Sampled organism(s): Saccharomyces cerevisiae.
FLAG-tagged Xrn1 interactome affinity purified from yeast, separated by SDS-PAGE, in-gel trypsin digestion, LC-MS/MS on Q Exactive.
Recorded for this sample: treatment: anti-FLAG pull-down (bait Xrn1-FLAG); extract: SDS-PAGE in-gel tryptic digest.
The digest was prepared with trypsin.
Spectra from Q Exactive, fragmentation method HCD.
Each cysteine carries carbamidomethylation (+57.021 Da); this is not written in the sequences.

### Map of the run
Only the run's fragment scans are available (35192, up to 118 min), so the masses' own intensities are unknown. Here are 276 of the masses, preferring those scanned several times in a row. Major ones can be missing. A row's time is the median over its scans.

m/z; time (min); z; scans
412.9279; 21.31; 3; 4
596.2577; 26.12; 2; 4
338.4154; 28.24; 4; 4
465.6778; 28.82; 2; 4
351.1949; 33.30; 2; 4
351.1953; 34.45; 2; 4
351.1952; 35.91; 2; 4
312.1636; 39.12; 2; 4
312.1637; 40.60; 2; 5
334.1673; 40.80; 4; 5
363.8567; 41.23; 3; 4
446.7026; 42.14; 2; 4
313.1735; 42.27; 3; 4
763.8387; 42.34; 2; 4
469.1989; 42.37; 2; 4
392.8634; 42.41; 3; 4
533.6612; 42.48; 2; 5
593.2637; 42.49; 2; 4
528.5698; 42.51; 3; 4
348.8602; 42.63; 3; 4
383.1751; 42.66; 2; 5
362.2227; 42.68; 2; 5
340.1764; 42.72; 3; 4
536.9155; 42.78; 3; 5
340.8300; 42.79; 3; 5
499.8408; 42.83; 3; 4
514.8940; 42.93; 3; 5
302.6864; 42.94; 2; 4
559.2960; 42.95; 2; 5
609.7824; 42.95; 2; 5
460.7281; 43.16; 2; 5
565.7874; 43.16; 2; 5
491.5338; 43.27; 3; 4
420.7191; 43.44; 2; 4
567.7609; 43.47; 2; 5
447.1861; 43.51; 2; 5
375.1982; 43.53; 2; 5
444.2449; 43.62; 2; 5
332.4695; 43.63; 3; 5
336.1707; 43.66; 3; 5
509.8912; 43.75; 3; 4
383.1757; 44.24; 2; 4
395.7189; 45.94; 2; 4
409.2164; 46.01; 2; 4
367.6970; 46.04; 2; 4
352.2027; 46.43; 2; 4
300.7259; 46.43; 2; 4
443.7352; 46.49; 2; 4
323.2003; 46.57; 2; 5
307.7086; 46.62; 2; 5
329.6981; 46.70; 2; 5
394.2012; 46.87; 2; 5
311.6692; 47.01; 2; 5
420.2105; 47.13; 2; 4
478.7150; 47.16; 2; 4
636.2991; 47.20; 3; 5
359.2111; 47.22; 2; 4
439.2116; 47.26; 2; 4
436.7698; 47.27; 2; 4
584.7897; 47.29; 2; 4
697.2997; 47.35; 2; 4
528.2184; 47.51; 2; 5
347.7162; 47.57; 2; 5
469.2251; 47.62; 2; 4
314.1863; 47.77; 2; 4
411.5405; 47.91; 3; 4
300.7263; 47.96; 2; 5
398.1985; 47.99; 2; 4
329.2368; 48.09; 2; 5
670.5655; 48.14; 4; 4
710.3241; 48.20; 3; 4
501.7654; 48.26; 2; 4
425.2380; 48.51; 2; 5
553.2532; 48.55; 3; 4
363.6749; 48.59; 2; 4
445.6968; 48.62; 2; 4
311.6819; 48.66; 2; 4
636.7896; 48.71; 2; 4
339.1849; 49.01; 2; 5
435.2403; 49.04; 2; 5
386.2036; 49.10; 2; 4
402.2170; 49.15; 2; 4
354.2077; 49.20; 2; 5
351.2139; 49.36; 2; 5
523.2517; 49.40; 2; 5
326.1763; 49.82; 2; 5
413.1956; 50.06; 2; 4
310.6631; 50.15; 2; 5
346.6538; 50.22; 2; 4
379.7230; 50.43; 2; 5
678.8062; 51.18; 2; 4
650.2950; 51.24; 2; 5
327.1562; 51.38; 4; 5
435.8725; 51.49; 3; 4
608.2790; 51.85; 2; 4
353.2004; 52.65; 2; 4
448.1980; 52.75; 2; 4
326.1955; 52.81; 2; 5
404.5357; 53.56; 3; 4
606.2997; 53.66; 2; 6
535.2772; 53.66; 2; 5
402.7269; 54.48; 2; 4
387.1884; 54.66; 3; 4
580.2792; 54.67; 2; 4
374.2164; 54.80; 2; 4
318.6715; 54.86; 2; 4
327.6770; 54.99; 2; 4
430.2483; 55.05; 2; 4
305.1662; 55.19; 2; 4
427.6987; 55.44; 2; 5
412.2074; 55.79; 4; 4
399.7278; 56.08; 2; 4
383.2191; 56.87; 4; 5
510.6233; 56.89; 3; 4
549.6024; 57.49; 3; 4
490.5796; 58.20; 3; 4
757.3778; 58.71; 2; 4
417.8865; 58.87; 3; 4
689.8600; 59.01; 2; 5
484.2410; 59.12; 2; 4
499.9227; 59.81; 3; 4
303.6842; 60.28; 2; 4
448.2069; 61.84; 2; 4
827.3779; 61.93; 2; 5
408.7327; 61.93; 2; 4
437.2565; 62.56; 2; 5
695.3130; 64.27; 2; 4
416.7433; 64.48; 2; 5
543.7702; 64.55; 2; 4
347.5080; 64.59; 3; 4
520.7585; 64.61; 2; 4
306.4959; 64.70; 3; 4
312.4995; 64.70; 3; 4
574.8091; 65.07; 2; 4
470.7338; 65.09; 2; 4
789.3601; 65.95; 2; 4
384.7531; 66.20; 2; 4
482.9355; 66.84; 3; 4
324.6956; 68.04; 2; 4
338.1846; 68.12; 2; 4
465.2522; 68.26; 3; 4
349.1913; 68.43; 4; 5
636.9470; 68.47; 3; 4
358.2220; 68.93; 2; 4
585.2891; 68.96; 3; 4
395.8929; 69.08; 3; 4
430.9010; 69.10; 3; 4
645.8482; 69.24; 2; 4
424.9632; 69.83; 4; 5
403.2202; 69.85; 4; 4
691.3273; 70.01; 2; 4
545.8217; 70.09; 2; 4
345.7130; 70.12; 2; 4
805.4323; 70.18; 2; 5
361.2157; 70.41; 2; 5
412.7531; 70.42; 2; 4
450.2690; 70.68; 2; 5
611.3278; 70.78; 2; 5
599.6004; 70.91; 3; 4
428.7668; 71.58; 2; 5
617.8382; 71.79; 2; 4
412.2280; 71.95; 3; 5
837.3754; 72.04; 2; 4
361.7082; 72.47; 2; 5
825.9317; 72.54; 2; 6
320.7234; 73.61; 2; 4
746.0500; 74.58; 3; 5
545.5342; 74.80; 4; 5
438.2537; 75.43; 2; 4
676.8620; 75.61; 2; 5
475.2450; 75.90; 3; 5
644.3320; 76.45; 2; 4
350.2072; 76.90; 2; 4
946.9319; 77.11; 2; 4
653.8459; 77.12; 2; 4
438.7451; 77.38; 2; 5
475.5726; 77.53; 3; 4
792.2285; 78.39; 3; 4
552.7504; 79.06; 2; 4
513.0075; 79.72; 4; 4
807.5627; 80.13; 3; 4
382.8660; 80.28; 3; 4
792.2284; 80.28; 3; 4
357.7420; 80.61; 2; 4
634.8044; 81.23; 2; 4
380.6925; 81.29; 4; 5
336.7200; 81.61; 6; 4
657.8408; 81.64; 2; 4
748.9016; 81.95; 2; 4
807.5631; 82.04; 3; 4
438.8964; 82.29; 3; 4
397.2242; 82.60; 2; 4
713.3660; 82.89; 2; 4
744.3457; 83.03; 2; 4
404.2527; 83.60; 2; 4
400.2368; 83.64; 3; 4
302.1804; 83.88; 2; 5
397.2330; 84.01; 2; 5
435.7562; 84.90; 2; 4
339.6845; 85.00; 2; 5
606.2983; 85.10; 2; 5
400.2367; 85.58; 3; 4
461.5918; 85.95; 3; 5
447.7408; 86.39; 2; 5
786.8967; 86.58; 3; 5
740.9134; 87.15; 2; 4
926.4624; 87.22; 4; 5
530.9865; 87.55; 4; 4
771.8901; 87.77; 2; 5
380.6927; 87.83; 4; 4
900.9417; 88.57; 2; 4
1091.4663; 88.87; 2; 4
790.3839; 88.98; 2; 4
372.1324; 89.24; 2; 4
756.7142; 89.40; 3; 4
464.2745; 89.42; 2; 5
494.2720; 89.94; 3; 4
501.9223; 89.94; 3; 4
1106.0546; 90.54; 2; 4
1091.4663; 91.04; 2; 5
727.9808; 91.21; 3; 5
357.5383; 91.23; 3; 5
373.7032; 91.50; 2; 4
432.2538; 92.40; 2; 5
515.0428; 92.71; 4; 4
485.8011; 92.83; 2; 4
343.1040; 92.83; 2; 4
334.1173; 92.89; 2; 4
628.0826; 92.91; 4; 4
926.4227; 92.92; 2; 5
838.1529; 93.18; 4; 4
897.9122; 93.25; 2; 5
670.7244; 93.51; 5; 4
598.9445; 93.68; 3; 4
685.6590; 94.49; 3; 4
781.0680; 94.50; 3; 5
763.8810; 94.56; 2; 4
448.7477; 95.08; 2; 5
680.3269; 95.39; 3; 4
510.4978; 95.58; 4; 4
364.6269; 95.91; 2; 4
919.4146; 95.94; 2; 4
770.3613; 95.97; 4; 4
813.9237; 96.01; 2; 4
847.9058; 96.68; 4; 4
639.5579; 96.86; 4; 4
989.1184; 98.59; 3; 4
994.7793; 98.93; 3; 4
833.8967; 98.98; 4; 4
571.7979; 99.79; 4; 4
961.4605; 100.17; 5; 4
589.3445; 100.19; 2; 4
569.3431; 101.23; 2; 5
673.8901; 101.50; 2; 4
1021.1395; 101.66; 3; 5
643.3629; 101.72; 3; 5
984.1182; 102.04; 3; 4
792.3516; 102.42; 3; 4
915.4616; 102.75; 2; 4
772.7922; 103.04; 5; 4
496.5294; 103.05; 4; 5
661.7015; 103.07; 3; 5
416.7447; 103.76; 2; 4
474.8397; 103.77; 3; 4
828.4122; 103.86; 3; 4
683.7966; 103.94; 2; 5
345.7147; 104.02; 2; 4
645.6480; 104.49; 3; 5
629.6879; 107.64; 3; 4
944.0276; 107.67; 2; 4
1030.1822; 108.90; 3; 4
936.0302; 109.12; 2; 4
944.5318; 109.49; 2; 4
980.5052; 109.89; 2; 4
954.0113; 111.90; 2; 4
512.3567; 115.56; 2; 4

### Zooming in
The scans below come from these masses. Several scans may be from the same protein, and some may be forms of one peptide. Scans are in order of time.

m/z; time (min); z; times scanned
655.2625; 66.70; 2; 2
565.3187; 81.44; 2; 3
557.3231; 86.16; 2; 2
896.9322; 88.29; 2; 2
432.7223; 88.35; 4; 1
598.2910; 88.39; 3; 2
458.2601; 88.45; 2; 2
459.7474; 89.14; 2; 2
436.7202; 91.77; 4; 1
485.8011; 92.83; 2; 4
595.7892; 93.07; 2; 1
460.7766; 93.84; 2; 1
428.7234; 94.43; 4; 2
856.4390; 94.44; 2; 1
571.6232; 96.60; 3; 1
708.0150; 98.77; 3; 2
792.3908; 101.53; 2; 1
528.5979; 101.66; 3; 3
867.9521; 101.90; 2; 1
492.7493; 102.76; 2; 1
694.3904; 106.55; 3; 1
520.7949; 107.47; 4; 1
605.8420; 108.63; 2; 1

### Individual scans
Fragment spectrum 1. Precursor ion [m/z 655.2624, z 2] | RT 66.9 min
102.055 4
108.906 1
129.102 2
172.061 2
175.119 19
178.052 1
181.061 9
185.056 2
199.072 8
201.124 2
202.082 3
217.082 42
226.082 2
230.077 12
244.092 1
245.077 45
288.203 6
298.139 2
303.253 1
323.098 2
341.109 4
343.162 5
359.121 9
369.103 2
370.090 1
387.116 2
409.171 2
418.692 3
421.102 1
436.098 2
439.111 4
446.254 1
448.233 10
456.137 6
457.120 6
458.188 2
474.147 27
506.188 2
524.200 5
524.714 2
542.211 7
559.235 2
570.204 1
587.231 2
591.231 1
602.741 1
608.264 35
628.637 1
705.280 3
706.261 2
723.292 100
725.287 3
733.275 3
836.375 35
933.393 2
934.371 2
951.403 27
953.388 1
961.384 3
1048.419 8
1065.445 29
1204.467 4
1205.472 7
Peaks accounted for:
* 175.119 = y1 +R
* 288.203 = y2 +I
* 448.233 = y3 +C
* 608.264 = y4 +C
* 723.292 = y5 +D
* 836.375 = y6 +I
* 418.692 = y6 2+
* 951.403 = y7 +D
* 1065.445 = y8 +N
* 245.077 = b2 +DE
* 359.121 = b3 +N
* 474.147 = b4 +D
* 587.231 = b5 +I
* 705.280 = y5-H2O
* 706.261 = y5-NH3
* 933.393 = y7-H2O
* 934.371 = y7-NH3
* 1048.419 = y8-NH3
* 524.714 = y8-NH3 2+
* 341.109 = b3-H2O
* 456.137 = b4-H2O
* 457.120 = b4-NH3
* 570.204 = b5-NH3
* 217.082 = a2
* 559.235 = a5
* 202.082 = internal-ND-CO
* 226.082 = internal-EN-H2O
* 230.077 = internal-ND
* 244.092 = internal-EN
* 343.162 = internal-NDI
* 436.098 = internal-DCC
* 458.188 = internal-NDID
* 102.055 = E immonium
Best candidate: DENDIDCCIR (prob. 0.99)
Protein: m7GpppN-mRNA hydrolase (DCP2, P53550)

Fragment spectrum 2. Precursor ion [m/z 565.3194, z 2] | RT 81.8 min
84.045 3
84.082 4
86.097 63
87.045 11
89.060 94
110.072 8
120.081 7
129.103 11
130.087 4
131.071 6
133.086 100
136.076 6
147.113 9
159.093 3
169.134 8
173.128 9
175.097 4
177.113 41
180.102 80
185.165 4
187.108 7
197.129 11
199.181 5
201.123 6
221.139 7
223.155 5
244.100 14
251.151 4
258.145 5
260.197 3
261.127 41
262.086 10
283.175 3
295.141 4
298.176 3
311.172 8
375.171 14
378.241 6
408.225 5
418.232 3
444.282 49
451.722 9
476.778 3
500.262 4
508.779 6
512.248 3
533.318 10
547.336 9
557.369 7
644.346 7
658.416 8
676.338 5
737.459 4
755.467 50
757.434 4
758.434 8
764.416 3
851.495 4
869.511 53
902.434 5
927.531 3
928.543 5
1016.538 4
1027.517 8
Peaks accounted for:
* 147.113 = y1 +K
* 260.197 = y2 +L
* 444.282 = y4 +PS
* 557.369 = y5 +L
* 658.416 = y6 +T
* 755.467 = y7 +P
* 378.241 = y7 2+
* 869.511 = y8 +N
* 1016.538 = y9 +M(ox)
* 508.779 = y9 2+
* 261.127 = b2 +LM(ox)
* 375.171 = b3 +N
* 129.103 = y1-H2O
* 130.087 = y1-NH3
* 737.459 = y7-H2O
* 851.495 = y8-H2O
* 476.778 = y9-CH4SO 2+
* 500.262 = y9-NH3 2+
* 197.129 = b2-CH4SO
* 311.172 = b3-CH4SO
* 408.225 = b4-CH4SO
* 533.318 = p-CH4SO 2+
* 298.176 = internal-LPS
* 84.082 = K-NH3 immonium
* 86.097 = L/I immonium
Best candidate: LM(ox)NPTLPSLK (prob. 0.99)
Protein: m7GpppN-mRNA hydrolase (DCP2, P53550)

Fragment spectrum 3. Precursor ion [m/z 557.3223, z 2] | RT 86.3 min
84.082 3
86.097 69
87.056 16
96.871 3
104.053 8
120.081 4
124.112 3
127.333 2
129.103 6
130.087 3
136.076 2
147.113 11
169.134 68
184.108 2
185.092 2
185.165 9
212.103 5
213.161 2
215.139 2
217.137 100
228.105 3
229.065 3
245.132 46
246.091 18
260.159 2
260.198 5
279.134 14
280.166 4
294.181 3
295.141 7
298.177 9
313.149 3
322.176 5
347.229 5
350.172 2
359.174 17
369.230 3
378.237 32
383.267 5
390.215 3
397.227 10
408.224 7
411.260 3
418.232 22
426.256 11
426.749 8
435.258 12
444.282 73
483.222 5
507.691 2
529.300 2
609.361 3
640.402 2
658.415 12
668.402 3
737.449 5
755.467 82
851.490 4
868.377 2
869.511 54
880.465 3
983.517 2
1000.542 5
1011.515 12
Compared with scan 2, this peptide measures about 15.99 Da lighter. Recurring here: scan 2's y1, y2, y4, y6, y7, y7 2+ and y8. Shifted by that mass: scan 2's b2 to 245.132, b3 to 359.174, y9 to 1000.542.
Peaks accounted for:
* 147.113 = y1 +K
* 260.198 = y2 +L
* 347.229 = y3 +S
* 444.282 = y4 +P
* 658.415 = y6 +TL
* 755.467 = y7 +P
* 378.237 = y7 2+
* 869.511 = y8 +N
* 435.258 = y8 2+
* 1000.542 = y9 +M
* 245.132 = b2 +LM
* 359.174 = b3 +N
* 129.103 = y1-H2O
* 130.087 = y1-NH3
* 640.402 = y6-H2O
* 737.449 = y7-H2O
* 369.230 = y7-H2O 2+
* 426.256 = y8-H2O 2+
* 426.749 = y8-NH3 2+
* 983.517 = y9-NH3
* 217.137 = a2
* 184.108 = internal-NP-CO
* 185.092 = internal-PS
* 212.103 = internal-NP
* 215.139 = internal-TL
* 246.091 = internal-MN
* 280.166 = internal-LPS-H2O
* 295.141 = internal-NPT-H2O
* 298.177 = internal-LPS
* 313.149 = internal-NPT
* 411.260 = internal-LPSL
* 609.361 = internal-PTLPSL
* 84.082 = K-NH3 immonium
* 86.097 = L/I immonium
* 87.056 = N immonium
* 104.053 = M immonium
Best candidate: LMNPTLPSLK (prob. 0.99)
Protein: m7GpppN-mRNA hydrolase (DCP2, P53550)

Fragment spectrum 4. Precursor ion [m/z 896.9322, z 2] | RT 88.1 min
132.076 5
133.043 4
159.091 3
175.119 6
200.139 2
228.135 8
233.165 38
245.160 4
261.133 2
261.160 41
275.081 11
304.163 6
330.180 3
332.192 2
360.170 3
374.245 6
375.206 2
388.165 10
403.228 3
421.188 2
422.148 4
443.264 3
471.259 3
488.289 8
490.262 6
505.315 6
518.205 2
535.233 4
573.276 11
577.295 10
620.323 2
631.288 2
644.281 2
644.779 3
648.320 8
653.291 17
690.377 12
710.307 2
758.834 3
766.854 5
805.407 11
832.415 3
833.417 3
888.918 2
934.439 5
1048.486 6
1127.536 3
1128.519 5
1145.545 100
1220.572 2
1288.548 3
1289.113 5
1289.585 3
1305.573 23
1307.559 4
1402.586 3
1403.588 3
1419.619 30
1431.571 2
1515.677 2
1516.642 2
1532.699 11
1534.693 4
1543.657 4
Peaks accounted for:
* 175.119 = y1 +R
* 304.163 = y2 +E
* 403.228 = y3 +V
* 490.262 = y4 +S
* 577.295 = y5 +S
* 690.377 = y6 +L
* 805.407 = y7 +D
* 934.439 = y8 +E
* 1048.486 = y9 +N
* 1145.545 = y10 +P
* 573.276 = y10 2+
* 1305.573 = y11 +C
* 653.291 = y11 2+
* 1419.619 = y12 +N
* 710.307 = y12 2+
* 1532.699 = y13 +I
* 766.854 = y13 2+
* 261.160 = b2 +FI
* 374.245 = b3 +I
* 488.289 = b4 +N
* 648.320 = b5 +C
* 1127.536 = y10-H2O
* 1128.519 = y10-NH3
* 1288.548 = y11-NH3
* 644.281 = y11-H2O 2+
* 644.779 = y11-NH3 2+
* 1402.586 = y12-NH3
* 1515.677 = y13-NH3
* 471.259 = b4-NH3
* 631.288 = b5-NH3
* 233.165 = a2
* 620.323 = a5
* 200.139 = internal-IN-CO
* 228.135 = internal-IN
* 275.081 = internal-NC
* 388.165 = internal-INC
* 133.043 = C(cam) immonium
* 1403.588 = y12-NH3 isotope
Best candidate: FIINCPNEDLSSVER (prob. 0.99)
Protein: m7GpppN-mRNA hydrolase (DCP2, P53550)

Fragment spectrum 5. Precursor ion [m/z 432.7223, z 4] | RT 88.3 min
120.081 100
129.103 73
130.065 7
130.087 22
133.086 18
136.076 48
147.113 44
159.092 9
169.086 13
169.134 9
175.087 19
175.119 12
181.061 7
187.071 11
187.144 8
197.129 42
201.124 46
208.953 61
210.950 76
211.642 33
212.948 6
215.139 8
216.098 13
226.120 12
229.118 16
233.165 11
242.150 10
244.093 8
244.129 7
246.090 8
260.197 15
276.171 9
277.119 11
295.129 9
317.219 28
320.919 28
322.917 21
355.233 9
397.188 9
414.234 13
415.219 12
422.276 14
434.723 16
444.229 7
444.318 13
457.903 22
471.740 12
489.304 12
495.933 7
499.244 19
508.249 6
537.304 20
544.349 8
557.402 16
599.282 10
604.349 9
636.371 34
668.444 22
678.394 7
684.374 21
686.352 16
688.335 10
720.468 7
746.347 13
Peaks accounted for:
* 147.113 = y1 +K
* 422.276 = y3 +FK
* 211.642 = y3 2+
* 537.304 = y4 +D
* 684.374 = y5 +F
* 508.249 = y7 2+ +EW(ox)
* 686.352 = y10 2+ +DKI
* 457.903 = y10 3+
* 244.093 = b2 +NE
* 129.103 = y1-H2O
* 130.087 = y1-NH3
* 434.723 = y6-H2O 2+
* 499.244 = y7-H2O 2+
* 216.098 = a2
* 120.081 = F immonium
* 159.092 = W immonium
Best candidate: NEIDKIEW(ox)FDFKK (prob. 0.70)
Protein: m7GpppN-mRNA hydrolase (DCP2, P53550), if the peptide is right

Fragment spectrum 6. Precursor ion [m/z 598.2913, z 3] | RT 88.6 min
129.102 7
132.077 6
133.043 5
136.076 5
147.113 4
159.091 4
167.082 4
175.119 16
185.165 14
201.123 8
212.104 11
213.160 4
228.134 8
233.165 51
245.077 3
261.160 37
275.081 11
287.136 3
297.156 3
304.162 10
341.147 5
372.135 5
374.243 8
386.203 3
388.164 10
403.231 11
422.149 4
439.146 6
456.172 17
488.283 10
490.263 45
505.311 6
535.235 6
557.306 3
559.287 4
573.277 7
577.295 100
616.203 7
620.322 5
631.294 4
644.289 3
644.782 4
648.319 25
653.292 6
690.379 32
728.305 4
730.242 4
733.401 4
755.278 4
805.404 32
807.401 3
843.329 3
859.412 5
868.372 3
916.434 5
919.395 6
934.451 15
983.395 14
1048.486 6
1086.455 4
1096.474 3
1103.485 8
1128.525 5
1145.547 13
The same neutral mass as scan 4, at another charge and at about the same time. Shared peaks include that scan's y5, y6, y7, y8, y9, y10, y10 2+ and y11 2+.
Peaks accounted for:
* 175.119 = y1 +R
* 304.162 = y2 +E
* 403.231 = y3 +V
* 490.263 = y4 +S
* 577.295 = y5 +S
* 690.379 = y6 +L
* 805.404 = y7 +D
* 934.451 = y8 +E
* 1048.486 = y9 +N
* 1145.547 = y10 +P
* 573.277 = y10 2+
* 653.292 = y11 2+ +C
* 261.160 = b2 +FI
* 374.243 = b3 +I
* 488.283 = b4 +N
* 648.319 = b5 +C
* 859.412 = b7 +PN
* 1103.485 = b9 +ED
* 287.136 = y2-NH3
* 386.203 = y3-NH3
* 559.287 = y5-H2O
* 916.434 = y8-H2O
* 1128.525 = y10-NH3
* 644.289 = y11-H2O 2+
* 644.782 = y11-NH3 2+
* 631.294 = b5-NH3
* 1086.455 = b9-NH3
* 233.165 = a2
* 620.322 = a5
* 201.123 = internal-LS
* 212.104 = internal-PN
* 228.134 = internal-IN
* 245.077 = internal-ED
* 275.081 = internal-NC
* 341.147 = internal-PNE
* 372.135 = internal-NCP
* 388.164 = internal-INC
* 456.172 = internal-PNED
* 133.043 = C(cam) immonium
Best candidate: FIINCPNEDLSSVER (prob. 0.99)
Protein: m7GpppN-mRNA hydrolase (DCP2, P53550)

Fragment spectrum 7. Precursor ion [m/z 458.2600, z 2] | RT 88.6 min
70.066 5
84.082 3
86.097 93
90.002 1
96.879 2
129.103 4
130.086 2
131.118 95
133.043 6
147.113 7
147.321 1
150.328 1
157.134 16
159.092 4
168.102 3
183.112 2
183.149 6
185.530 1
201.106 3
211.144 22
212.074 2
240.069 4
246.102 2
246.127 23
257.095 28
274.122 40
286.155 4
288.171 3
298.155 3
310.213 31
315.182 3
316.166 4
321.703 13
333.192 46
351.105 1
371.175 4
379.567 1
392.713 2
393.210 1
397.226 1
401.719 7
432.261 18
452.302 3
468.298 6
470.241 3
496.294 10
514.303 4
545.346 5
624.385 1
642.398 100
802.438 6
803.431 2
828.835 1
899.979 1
Peaks accounted for:
* 147.113 = y1 +K
* 333.192 = y2 +W
* 432.261 = y3 +V
* 545.346 = y4 +L
* 642.398 = y5 +P
* 321.703 = y5 2+
* 401.719 = y6 2+ +C
* 274.122 = b2 +LC
* 371.175 = b3 +P
* 129.103 = y1-H2O
* 130.086 = y1-NH3
* 315.182 = y2-H2O
* 316.166 = y2-NH3
* 246.127 = a2
* 183.149 = internal-PL-CO
* 211.144 = internal-PL
* 286.155 = internal-VW
* 310.213 = internal-PLV
* 470.241 = internal-CPLV
* 496.294 = internal-PLVW
* 70.066 = P immonium
* 84.082 = K-NH3 immonium
* 86.097 = L/I immonium
* 133.043 = C(cam) immonium
* 159.092 = W immonium
Best candidate: LCPLVWK (prob. 0.99)
Protein: m7GpppN-mRNA hydrolase (DCP2, P53550)

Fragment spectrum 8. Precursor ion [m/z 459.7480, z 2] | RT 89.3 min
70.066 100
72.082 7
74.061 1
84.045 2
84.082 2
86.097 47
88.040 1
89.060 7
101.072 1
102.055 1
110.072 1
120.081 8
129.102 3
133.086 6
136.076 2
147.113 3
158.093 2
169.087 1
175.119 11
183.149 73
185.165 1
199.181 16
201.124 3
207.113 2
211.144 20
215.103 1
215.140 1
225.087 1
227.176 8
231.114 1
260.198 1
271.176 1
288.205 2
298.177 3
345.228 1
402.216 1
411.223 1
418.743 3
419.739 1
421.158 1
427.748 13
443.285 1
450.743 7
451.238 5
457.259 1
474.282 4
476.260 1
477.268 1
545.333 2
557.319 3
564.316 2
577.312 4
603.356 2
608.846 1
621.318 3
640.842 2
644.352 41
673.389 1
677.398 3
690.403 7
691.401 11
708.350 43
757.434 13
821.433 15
Peaks accounted for:
* 175.119 = y1 +R
* 288.205 = y2 +L
* 474.282 = y3 +W
* 621.318 = y4 +M(ox)
* 708.350 = y5 +S
* 821.433 = y6 +L
* 411.223 = y6 2+
* 211.144 = b2 +PL
* 298.177 = b3 +S
* 158.093 = y1-NH3
* 271.176 = y2-NH3
* 457.259 = y3-NH3
* 557.319 = y4-CH4SO
* 644.352 = y5-CH4SO
* 757.434 = y6-CH4SO
* 402.216 = y6-H2O 2+
* 183.149 = a2
* 427.748 = p-CH4SO 2+
* 450.743 = p-H2O 2+
* 451.238 = p-NH3 2+
* 201.124 = internal-LS
* 421.158 = internal-SM(ox)W
* 70.066 = P immonium
* 86.097 = L/I immonium
Best candidate: PLSM(ox)WLR (prob. 0.99)
Protein: m7GpppN-mRNA hydrolase (DCP2, P53550)

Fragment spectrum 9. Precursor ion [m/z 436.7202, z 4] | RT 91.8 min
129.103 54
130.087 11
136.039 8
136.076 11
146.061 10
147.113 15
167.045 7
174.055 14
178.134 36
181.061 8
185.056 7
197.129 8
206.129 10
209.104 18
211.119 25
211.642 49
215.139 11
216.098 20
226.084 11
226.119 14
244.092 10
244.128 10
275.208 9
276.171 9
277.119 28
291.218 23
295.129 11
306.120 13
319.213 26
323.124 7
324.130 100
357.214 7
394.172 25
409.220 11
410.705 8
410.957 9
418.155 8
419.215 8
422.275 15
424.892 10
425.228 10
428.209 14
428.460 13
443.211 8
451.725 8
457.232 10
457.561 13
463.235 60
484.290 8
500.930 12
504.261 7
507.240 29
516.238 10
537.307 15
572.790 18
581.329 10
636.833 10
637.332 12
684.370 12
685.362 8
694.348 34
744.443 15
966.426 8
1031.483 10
Peaks accounted for:
* 147.113 = y1 +K
* 275.208 = y2 +K
* 422.275 = y3 +F
* 211.642 = y3 2+
* 537.307 = y4 +D
* 684.370 = y5 +F
* 451.725 = y6 2+ +W(diox)
* 1031.483 = y7 +E
* 572.790 = y8 2+ +I
* 636.833 = y9 2+ +K
* 424.892 = y9 3+
* 694.348 = y10 2+ +D
* 463.235 = y10 3+
* 500.930 = y11 3+ +I
* 244.092 = b2 +NE
* 129.103 = y1-H2O
* 130.087 = y1-NH3
* 443.211 = y6-NH3 2+
* 507.240 = y7-H2O 2+
* 226.084 = b2-H2O
* 216.098 = a2
* 357.214 = internal-IDK
* 425.228 = y9 3+ isotope
* 637.332 = y9 2+ isotope
Best candidate: NEIDKIEW(diox)FDFKK (prob. 0.90)
Protein: m7GpppN-mRNA hydrolase (DCP2, P53550)

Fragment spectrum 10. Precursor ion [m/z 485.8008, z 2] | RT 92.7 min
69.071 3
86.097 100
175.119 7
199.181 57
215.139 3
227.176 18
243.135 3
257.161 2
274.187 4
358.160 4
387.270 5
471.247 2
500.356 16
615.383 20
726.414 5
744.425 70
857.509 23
Peaks accounted for:
* 175.119 = y1 +R
* 274.187 = y2 +V
* 387.270 = y3 +L
* 500.356 = y4 +L
* 615.383 = y5 +D
* 744.425 = y6 +E
* 857.509 = y7 +L
* 227.176 = b2 +IL
* 471.247 = b4 +ED
* 257.161 = y2-NH3
* 726.414 = y6-H2O
* 199.181 = a2
* 215.139 = internal-LE-CO
* 243.135 = internal-LE
* 358.160 = internal-LED
* 86.097 = L/I immonium
Best candidate: ILEDLLVR (prob. 0.99)
Protein: m7GpppN-mRNA hydrolase (DCP2, P53550)

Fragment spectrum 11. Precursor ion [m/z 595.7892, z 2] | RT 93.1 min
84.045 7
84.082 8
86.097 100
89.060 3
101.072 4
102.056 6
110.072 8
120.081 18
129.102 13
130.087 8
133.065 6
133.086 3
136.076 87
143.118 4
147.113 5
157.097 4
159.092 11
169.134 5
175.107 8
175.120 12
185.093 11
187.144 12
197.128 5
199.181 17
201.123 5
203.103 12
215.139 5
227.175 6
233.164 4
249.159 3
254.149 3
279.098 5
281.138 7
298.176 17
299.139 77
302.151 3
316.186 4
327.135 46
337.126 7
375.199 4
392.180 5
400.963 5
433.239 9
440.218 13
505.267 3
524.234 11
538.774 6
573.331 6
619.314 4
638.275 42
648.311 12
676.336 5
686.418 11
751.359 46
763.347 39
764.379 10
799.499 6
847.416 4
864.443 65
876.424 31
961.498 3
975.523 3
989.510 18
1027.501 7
Peaks accounted for:
* 175.120 = y1 +R
* 524.234 = y4 +SMM
* 638.275 = y5 +N
* 751.359 = y6 +I
* 864.443 = y7 +L
* 1027.501 = y8 +Y
* 327.135 = b2 +YY
* 440.218 = b3 +L
* 847.416 = y7-NH3
* 299.139 = a2
* 199.181 = internal-LI-CO
* 227.175 = internal-LI
* 86.097 = L/I immonium
* 136.076 = Y immonium
Best candidate: YYLINSMMR (prob. 0.99)
Protein: m7GpppN-mRNA hydrolase (DCP2, P53550)

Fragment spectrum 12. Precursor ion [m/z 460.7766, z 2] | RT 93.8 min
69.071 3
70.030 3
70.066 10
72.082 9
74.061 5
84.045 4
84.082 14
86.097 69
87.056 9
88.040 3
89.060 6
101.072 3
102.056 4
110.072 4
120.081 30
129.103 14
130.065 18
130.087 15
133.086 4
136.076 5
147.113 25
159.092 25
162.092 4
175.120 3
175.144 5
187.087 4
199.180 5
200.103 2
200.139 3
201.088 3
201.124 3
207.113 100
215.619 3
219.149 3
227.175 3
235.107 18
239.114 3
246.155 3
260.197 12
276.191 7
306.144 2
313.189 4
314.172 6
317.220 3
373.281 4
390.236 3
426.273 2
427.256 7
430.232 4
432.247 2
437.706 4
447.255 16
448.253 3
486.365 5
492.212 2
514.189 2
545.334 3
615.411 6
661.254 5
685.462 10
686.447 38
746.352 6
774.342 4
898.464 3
Peaks accounted for:
* 147.113 = y1 +K
* 260.197 = y2 +I
* 373.281 = y3 +I
* 486.365 = y4 +L
* 615.411 = y5 +Q(deam)
* 686.447 = y6 +A
* 235.107 = b2 +SF
* 306.144 = b3 +A
* 129.103 = y1-H2O
* 130.087 = y1-NH3
* 207.113 = a2
* 199.180 = internal-LI-CO
* 201.088 = internal-AQ(deam)
* 227.175 = internal-LI
* 314.172 = internal-AQ(deam)L
* 427.256 = internal-AQ(deam)LI
* 84.082 = K-NH3 immonium
* 86.097 = L/I immonium
* 120.081 = F immonium
Best candidate: SFAQ(deam)LIIK (prob. 0.99)
Protein: m7GpppN-mRNA hydrolase (DCP2, P53550)

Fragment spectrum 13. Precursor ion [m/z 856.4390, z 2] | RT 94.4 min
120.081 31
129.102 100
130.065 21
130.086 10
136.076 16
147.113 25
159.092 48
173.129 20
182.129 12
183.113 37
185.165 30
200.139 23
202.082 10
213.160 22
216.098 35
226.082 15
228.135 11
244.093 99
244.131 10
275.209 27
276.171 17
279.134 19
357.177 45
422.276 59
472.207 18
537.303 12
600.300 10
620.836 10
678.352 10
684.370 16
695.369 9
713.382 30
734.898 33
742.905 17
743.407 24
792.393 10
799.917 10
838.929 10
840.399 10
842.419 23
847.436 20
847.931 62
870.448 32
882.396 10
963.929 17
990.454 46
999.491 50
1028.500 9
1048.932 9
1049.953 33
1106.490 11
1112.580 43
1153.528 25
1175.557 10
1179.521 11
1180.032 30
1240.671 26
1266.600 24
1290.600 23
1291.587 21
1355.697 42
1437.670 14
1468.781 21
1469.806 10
Against scan 9, this peptide measures about 31.99 Da lighter. Recurring here: scan 9's b2, y1, y2, y3, y4 and y5. Shifted by that mass, divided by the ion's charge: that scan's y7 to 999.491, y9 2+ to 620.836, y10 2+ to 678.352.
Peaks accounted for:
* 147.113 = y1 +K
* 275.209 = y2 +K
* 422.276 = y3 +F
* 537.303 = y4 +D
* 684.370 = y5 +F
* 870.448 = y6 +W
* 999.491 = y7 +E
* 1112.580 = y8 +I
* 1240.671 = y9 +K
* 620.836 = y9 2+
* 1355.697 = y10 +D
* 678.352 = y10 2+
* 1468.781 = y11 +I
* 734.898 = y11 2+
* 244.093 = b2 +NE
* 357.177 = b3 +I
* 472.207 = b4 +D
* 600.300 = b5 +K
* 713.382 = b6 +I
* 842.419 = b7 +E
* 1028.500 = b8 +W
* 1175.557 = b9 +F
* 1290.600 = b10 +D
* 1437.670 = b11 +F
* 129.102 = y1-H2O
* 130.086 = y1-NH3
* 226.082 = b2-H2O
* 695.369 = b6-H2O
* 216.098 = a2
* 847.436 = p-H2O 2+
* 847.931 = p-NH3 2+
* 244.131 = internal-DK
* 276.171 = internal-FK
* 120.081 = F immonium
* 159.092 = W immonium
Best candidate: NEIDKIEWFDFKK (prob. 0.99)
Protein: m7GpppN-mRNA hydrolase (DCP2, P53550)

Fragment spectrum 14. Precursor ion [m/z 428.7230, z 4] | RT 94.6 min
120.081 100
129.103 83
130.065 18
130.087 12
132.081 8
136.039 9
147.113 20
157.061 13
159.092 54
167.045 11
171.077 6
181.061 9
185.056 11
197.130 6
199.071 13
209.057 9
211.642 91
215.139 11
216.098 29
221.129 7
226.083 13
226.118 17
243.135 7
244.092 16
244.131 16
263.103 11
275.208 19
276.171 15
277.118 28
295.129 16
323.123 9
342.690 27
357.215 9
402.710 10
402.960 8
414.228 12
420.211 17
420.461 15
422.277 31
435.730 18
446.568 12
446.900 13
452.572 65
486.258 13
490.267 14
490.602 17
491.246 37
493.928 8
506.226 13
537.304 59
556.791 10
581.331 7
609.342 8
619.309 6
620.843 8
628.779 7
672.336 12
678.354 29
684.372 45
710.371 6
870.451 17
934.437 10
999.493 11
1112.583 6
The same neutral mass as scan 13, in a different charge state and at about the same time. Recurring here: scan 13's y3, y4, y5, y6, y7, y8, y9 2+ and y10 2+.
Peaks accounted for:
* 147.113 = y1 +K
* 275.208 = y2 +K
* 422.277 = y3 +F
* 211.642 = y3 2+
* 537.304 = y4 +D
* 684.372 = y5 +F
* 342.690 = y5 2+
* 870.451 = y6 +W
* 435.730 = y6 2+
* 999.493 = y7 +E
* 1112.583 = y8 +I
* 556.791 = y8 2+
* 620.843 = y9 2+ +K
* 414.228 = y9 3+
* 678.354 = y10 2+ +D
* 452.572 = y10 3+
* 490.267 = y11 3+ +I
* 244.092 = b2 +NE
* 129.103 = y1-H2O
* 130.087 = y1-NH3
* 491.246 = y7-H2O 2+
* 226.083 = b2-H2O
* 216.098 = a2
* 215.139 = internal-EI-CO
* 243.135 = internal-EI
* 244.131 = internal-DK
* 263.103 = internal-FD
* 276.171 = internal-FK
* 357.215 = internal-IDK
* 486.258 = internal-EIDK
* 120.081 = F immonium
* 159.092 = W immonium
* 490.602 = y11 3+ isotope
Best candidate: NEIDKIEWFDFKK (prob. 0.99)
Protein: m7GpppN-mRNA hydrolase (DCP2, P53550)

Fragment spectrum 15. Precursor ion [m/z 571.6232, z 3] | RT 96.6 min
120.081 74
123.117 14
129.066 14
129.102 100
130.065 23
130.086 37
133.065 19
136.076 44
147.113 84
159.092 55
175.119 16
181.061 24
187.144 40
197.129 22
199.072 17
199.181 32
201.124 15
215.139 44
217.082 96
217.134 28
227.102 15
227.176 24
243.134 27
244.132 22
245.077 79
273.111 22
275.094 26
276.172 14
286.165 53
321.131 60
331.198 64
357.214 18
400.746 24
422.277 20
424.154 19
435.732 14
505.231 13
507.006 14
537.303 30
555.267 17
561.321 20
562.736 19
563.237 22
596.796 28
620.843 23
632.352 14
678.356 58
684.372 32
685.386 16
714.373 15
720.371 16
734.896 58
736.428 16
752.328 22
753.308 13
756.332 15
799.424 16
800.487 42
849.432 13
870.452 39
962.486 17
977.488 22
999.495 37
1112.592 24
Against scan 13, the neutral mass is about 0.98 Da heavier. The peaks in common include scan 13's y4, y5, y6, y7, y8, y9 2+, y10 2+ and y11 2+. Moved by the same mass: that scan's b2 to 245.077, b6 to 714.373.
Peaks accounted for:
* 147.113 = y1 +K
* 422.277 = y3 +FK
* 537.303 = y4 +D
* 684.372 = y5 +F
* 870.452 = y6 +W
* 435.732 = y6 2+
* 999.495 = y7 +E
* 1112.592 = y8 +I
* 620.843 = y9 2+ +K
* 678.356 = y10 2+ +D
* 734.896 = y11 2+ +I
* 799.424 = y12 2+ +E
* 245.077 = b2 +N(deam)E
* 714.373 = b6
* 129.102 = y1-H2O
* 130.086 = y1-NH3
* 217.082 = a2
* 215.139 = internal-EI-CO
* 243.134 = internal-EI
* 244.132 = internal-DK
* 276.172 = internal-FK
* 357.214 = internal-IDK
* 120.081 = F immonium
* 159.092 = W immonium
Best candidate: N(deam)EIDKIEWFDFKK (prob. 0.98)
Protein: m7GpppN-mRNA hydrolase (DCP2, P53550)

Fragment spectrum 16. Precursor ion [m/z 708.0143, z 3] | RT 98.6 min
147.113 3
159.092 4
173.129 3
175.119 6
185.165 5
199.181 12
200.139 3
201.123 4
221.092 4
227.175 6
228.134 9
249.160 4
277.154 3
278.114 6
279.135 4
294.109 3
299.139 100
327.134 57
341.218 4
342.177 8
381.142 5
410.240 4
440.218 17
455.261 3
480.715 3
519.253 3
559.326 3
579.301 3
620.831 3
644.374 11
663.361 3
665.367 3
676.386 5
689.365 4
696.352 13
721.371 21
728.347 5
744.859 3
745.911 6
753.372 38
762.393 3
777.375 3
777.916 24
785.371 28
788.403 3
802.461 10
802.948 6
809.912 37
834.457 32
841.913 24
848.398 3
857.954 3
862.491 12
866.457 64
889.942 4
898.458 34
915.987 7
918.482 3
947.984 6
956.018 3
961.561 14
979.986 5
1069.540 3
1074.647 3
Peaks accounted for:
* 175.119 = y1 +R
* 918.482 = y7
* 728.347 = y11 2+
* 785.371 = y12 2+ +N
* 841.913 = y13 2+ +I
* 898.458 = y14 2+ +L
* 979.986 = y15 2+ +Y
* 327.134 = b2 +YY
* 440.218 = b3 +L
* 696.352 = y11-CH4SO 2+
* 753.372 = y12-CH4SO 2+
* 809.912 = y13-CH4SO 2+
* 866.457 = y14-CH4SO 2+
* 889.942 = y14-NH3 2+
* 947.984 = y15-CH4SO 2+
* 299.139 = a2
* 341.218 = internal-LIN
* 159.092 = W immonium
Best candidate: YYLINSM(diox)MRPLSM(ox)WLR (prob. 0.20); or YYLINSMM(diox)RPLSM(ox)WLR (prob. 0.20)
The doubt is over which residue is modified.
Protein: m7GpppN-mRNA hydrolase (DCP2, P53550), if the peptide is right

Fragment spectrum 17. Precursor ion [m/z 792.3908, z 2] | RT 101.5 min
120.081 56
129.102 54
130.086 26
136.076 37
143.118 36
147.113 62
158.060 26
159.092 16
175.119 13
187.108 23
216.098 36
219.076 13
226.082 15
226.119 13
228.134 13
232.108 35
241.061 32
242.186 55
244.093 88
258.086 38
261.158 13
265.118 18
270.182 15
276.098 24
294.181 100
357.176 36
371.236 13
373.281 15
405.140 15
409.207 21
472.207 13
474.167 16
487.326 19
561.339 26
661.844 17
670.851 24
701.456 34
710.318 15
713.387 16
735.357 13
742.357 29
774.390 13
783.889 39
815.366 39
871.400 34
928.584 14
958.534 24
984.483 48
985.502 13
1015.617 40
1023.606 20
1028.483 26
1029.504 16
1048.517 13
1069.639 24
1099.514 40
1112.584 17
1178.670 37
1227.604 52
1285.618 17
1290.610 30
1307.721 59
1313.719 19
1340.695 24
Against scan 14, the neutral mass is about 128.10 Da lighter. The peaks in common include scan 14's b2 and y1. Moved by the same mass: that scan's y3 to 294.181 (y2 here), y4 to 409.207 (y3 here), y6 to 742.357 (y5 here), y7 to 871.400 (y6 here), y8 to 984.483 (y7 here).
Peaks accounted for:
* 147.113 = y1 +K
* 294.181 = y2 +F
* 409.207 = y3 +D
* 742.357 = y5 +WF
* 871.400 = y6 +E
* 984.483 = y7 +I
* 1112.584 = y8 +K
* 1227.604 = y9 +D
* 1340.695 = y10 +I
* 670.851 = y10 2+
* 735.357 = y11 2+ +E
* 244.093 = b2 +NE
* 357.176 = b3 +I
* 472.207 = b4 +D
* 713.387 = b6 +KI
* 1290.610 = b10
* 129.102 = y1-H2O
* 130.086 = y1-NH3
* 661.844 = y10-H2O 2+
* 226.082 = b2-H2O
* 216.098 = a2
* 783.889 = p-NH3 2+
* 242.186 = internal-KI
* 120.081 = F immonium
* 159.092 = W immonium
Best candidate: NEIDKIEWFDFK (prob. 0.99)
Protein: m7GpppN-mRNA hydrolase (DCP2, P53550)

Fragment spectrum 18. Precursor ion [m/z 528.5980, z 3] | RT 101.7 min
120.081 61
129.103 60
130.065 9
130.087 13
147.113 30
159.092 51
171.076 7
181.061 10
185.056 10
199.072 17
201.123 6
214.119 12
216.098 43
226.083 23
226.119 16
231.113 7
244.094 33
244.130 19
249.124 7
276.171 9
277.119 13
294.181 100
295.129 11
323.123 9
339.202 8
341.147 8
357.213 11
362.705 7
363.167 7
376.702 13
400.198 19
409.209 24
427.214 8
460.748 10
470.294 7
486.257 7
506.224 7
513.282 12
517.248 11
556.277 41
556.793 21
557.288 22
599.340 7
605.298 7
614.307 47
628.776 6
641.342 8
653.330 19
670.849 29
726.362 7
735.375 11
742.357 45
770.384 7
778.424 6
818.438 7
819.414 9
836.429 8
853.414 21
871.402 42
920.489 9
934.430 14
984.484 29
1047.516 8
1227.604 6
Same neutral mass as scan 17, in a different charge state and at about the same time. Shared peaks include scan 17's y2, y3, y5, y6, y7, y9, y10 2+ and y11 2+.
Peaks accounted for:
* 147.113 = y1 +K
* 294.181 = y2 +F
* 409.209 = y3 +D
* 556.277 = y4 +F
* 742.357 = y5 +W
* 871.402 = y6 +E
* 984.484 = y7 +I
* 556.793 = y8 2+ +K
* 1227.604 = y9 +D
* 614.307 = y9 2+
* 670.849 = y10 2+ +I
* 735.375 = y11 2+ +E
* 244.094 = b2 +NE
* 129.103 = y1-H2O
* 130.087 = y1-NH3
* 276.171 = y2-H2O
* 363.167 = y5-NH3 2+
* 605.298 = y9-H2O 2+
* 726.362 = y11-H2O 2+
* 226.083 = b2-H2O
* 216.098 = a2
* 244.130 = internal-DK
* 357.213 = internal-IDK
* 470.294 = internal-IDKI
* 486.257 = internal-EIDK
* 120.081 = F immonium
* 159.092 = W immonium
Best candidate: NEIDKIEWFDFK (prob. 0.99)
Protein: m7GpppN-mRNA hydrolase (DCP2, P53550)

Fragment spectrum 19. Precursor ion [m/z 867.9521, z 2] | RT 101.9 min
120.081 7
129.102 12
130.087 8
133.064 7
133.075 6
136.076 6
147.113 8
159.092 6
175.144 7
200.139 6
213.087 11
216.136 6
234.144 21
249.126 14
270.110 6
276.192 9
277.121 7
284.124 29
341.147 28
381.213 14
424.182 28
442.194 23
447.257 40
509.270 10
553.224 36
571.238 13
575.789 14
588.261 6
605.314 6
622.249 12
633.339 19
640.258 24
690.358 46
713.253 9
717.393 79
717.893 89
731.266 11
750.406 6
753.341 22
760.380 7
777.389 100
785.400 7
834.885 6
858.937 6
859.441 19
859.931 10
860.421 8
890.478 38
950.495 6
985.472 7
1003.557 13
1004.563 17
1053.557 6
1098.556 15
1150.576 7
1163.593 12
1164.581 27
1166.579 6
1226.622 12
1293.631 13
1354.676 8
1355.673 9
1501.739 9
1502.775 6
Peaks accounted for:
* 147.113 = y1 +K
* 234.144 = y2 +S
* 381.213 = y3 +F
* 509.270 = y4 +Q
* 750.406 = y6 +LQ
* 950.495 = y8 +EA
* 1164.581 = y10 +VD
* 717.393 = y12 2+ +IR
* 785.400 = b6
* 985.472 = b8 +EA
* 1098.556 = b9 +L
* 1226.622 = b10 +Q
* 1354.676 = b11 +Q
* 1501.739 = b12 +F
* 129.102 = y1-H2O
* 130.087 = y1-NH3
* 216.136 = y2-H2O
* 858.937 = p-H2O 2+
* 859.441 = p-NH3 2+
* 120.081 = F immonium
* 159.092 = W immonium
* 717.893 = y12 2+ isotope
* 1355.673 = b11 isotope
Best candidate: WDIRVDEALQQFSK (prob. 0.90)
Protein: m7GpppN-mRNA hydrolase (DCP2, P53550)

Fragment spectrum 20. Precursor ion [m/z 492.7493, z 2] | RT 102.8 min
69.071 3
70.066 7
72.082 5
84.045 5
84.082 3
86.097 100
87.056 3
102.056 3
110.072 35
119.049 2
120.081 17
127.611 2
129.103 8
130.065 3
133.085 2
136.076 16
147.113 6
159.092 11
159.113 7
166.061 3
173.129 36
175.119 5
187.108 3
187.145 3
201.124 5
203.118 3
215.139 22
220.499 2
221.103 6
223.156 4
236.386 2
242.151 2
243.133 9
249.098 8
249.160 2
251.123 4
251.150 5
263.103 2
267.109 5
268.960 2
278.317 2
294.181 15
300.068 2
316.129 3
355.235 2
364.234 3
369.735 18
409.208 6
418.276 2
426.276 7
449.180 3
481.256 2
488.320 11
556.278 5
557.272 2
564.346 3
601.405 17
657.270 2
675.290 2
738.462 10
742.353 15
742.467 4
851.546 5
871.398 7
Compared with scan 17, this peptide measures about 599.28 Da lighter. Recurring here: that scan's y1, y2, y3, y5 and y6.
Peaks accounted for:
* 147.113 = y1 +K
* 294.181 = y2 +F
* 409.208 = y3 +D
* 556.278 = y4 +F
* 742.353 = y5 +W
* 871.398 = y6 +E
* 243.133 = b2 +IE
* 129.103 = y1-H2O
* 215.139 = a2
* 263.103 = internal-FD
* 316.129 = internal-EW
* 449.180 = internal-WFD
* 84.045 = E-H2O immonium
* 84.082 = K-NH3 immonium
* 86.097 = L/I immonium
* 102.056 = E immonium
* 120.081 = F immonium
* 159.092 = W immonium
Best candidate: IEWFDFK (prob. 0.90)
Protein: m7GpppN-mRNA hydrolase (DCP2, P53550)

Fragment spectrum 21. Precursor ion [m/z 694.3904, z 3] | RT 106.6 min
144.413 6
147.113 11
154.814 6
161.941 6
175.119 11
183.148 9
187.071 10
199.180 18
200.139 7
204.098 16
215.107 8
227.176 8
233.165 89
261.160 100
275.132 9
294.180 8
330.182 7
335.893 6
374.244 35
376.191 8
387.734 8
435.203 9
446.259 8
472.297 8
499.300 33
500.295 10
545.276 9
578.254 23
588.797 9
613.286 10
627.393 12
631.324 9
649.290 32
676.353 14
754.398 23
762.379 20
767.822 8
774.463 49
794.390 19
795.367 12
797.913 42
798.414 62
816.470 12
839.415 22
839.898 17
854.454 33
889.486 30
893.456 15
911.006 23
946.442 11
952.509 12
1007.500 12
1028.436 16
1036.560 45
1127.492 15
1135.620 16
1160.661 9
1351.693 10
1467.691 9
Peaks accounted for:
* 175.119 = y1 +R
* 499.300 = y4 +PQV
* 627.393 = y5 +K
* 774.463 = y6 +F
* 387.734 = y6 2+
* 889.486 = y7 +N(deam)
* 1036.560 = y8 +F
* 1135.620 = y9 +V
* 1351.693 = y11 +SE
* 676.353 = y11 2+
* 754.398 = y13 2+ +GV
* 797.913 = y14 2+ +S
* 854.454 = y15 2+ +I
* 911.006 = y16 2+ +L
* 261.160 = b2 +IF
* 374.244 = b3 +L
* 233.165 = a2
* 199.180 = internal-LI-CO
* 227.176 = internal-LI
* 798.414 = y14 2+ isotope
Best candidate: IFLISGVSEVFN(deam)FKPQVR (prob. 0.99)
Protein: m7GpppN-mRNA hydrolase (DCP2, P53550)

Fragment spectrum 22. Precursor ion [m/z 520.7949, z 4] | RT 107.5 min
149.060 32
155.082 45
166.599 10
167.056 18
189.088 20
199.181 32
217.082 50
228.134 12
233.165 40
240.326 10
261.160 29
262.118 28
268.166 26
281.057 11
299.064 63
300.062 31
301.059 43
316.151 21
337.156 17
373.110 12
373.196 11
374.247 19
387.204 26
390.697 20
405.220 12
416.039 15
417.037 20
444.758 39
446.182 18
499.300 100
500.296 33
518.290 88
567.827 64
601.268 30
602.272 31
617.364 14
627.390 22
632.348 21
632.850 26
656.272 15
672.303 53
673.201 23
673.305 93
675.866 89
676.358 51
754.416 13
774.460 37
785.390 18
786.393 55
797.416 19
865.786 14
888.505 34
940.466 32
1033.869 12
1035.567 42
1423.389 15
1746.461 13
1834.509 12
Compared with scan 21, this peptide measures about 1.00 Da lighter. Recurring here: that scan's b2, b3, y4, y5 and y6. Moved by the same mass, divided by the ion's charge: that scan's y7 to 888.505, y8 to 1035.567, y11 2+ to 675.866, y14 2+ to 797.416.
Peaks accounted for:
* 499.300 = y4
* 627.390 = y5 +K
* 774.460 = y6 +F
* 888.505 = y7 +N
* 444.758 = y7 2+
* 1035.567 = y8 +F
* 518.290 = y8 2+
* 567.827 = y9 2+ +V
* 632.348 = y10 2+ +E
* 675.866 = y11 2+ +S
* 797.416 = y14 2+ +SGV
* 261.160 = b2 +IF
* 374.247 = b3 +L
* 233.165 = a2
* 316.151 = internal-VSE
* 632.850 = y10 2+ isotope
Best candidate: IFLISGVSEVFNFKPQVR (prob. 0.99)
Protein: m7GpppN-mRNA hydrolase (DCP2, P53550)

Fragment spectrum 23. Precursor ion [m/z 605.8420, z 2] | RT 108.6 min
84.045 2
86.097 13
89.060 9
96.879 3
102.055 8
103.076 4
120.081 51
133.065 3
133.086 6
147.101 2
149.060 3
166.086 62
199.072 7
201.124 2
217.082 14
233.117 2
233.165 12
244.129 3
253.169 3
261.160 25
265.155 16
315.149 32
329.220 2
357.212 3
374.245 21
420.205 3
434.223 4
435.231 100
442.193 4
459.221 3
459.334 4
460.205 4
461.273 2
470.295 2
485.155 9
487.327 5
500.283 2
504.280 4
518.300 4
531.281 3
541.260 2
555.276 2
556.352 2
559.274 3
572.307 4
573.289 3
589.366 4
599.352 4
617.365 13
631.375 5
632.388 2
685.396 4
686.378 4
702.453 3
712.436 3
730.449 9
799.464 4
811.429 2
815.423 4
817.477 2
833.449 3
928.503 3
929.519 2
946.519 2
Compared with scan 22, the neutral mass is about 869.48 Da lighter. The peaks in common include scan 22's b2 and b3. Moved by the same mass: that scan's y8 to 166.086 (y1 here).
Peaks accounted for:
* 166.086 = y1 +F
* 265.155 = y2 +V
* 261.160 = b2 +IF
* 374.245 = b3 +L
* 487.327 = b4 +I
* 631.375 = b6 +SG
* 730.449 = b7 +V
* 817.477 = b8 +S
* 946.519 = b9 +E
* 556.352 = b5-H2O
* 712.436 = b7-H2O
* 799.464 = b8-H2O
* 928.503 = b9-H2O
* 233.165 = a2
* 459.334 = a4
* 702.453 = a7
* 199.072 = internal-SE-H2O
* 201.124 = internal-IS
* 217.082 = internal-SE
* 244.129 = internal-SGV
* 357.212 = internal-ISGV
* 461.273 = internal-FLIS
* 84.045 = E-H2O immonium
* 86.097 = L/I immonium
* 102.055 = E immonium
* 120.081 = F immonium
Best candidate: IFLISGVSEVF (prob. 0.99)
Protein: m7GpppN-mRNA hydrolase (DCP2, P53550)

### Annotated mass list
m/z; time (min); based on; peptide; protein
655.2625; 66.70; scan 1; DENDIDCCIR; DCP2
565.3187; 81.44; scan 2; LM(ox)NPTLPSLK; DCP2
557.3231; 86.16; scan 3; LMNPTLPSLK; DCP2
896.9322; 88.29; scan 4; FIINCPNEDLSSVER; DCP2
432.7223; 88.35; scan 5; NEIDKIEW(ox)FDFKK (uncertain); DCP2, if the peptide is right
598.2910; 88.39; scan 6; FIINCPNEDLSSVER; DCP2
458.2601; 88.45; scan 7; LCPLVWK; DCP2
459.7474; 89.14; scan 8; PLSM(ox)WLR; DCP2
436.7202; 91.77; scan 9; NEIDKIEW(diox)FDFKK; DCP2
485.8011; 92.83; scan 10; ILEDLLVR; DCP2
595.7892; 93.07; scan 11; YYLINSMMR; DCP2
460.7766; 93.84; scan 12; SFAQ(deam)LIIK; DCP2
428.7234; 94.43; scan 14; NEIDKIEWFDFKK; DCP2
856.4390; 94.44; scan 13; NEIDKIEWFDFKK; DCP2
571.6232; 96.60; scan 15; N(deam)EIDKIEWFDFKK; DCP2
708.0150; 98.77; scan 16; YYLINSM(diox)MRPLSM(ox)WLR (only a guess); DCP2, if the peptide is right
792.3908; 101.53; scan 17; NEIDKIEWFDFK; DCP2
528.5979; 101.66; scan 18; NEIDKIEWFDFK; DCP2
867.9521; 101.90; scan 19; WDIRVDEALQQFSK; DCP2
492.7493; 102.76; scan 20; IEWFDFK; DCP2
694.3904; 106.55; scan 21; IFLISGVSEVFN(deam)FKPQVR; DCP2
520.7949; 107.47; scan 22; IFLISGVSEVFNFKPQVR; DCP2
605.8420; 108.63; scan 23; IFLISGVSEVF; DCP2

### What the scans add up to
- Scans 1, 2, 3, 4, 6, 7, 8, 9, 10, 11, 12, 13, 14, 15, 17, 18, 19, 20, 21, 22 and 23: 14 peptides of m7GpppN-mRNA hydrolase (DCP2, P53550). These scans cover residues 18-40, 58-67, 70-98, 139-148, 179-209 and 221-236 of its 970 residues. Scans 5 and 16 may belong here too.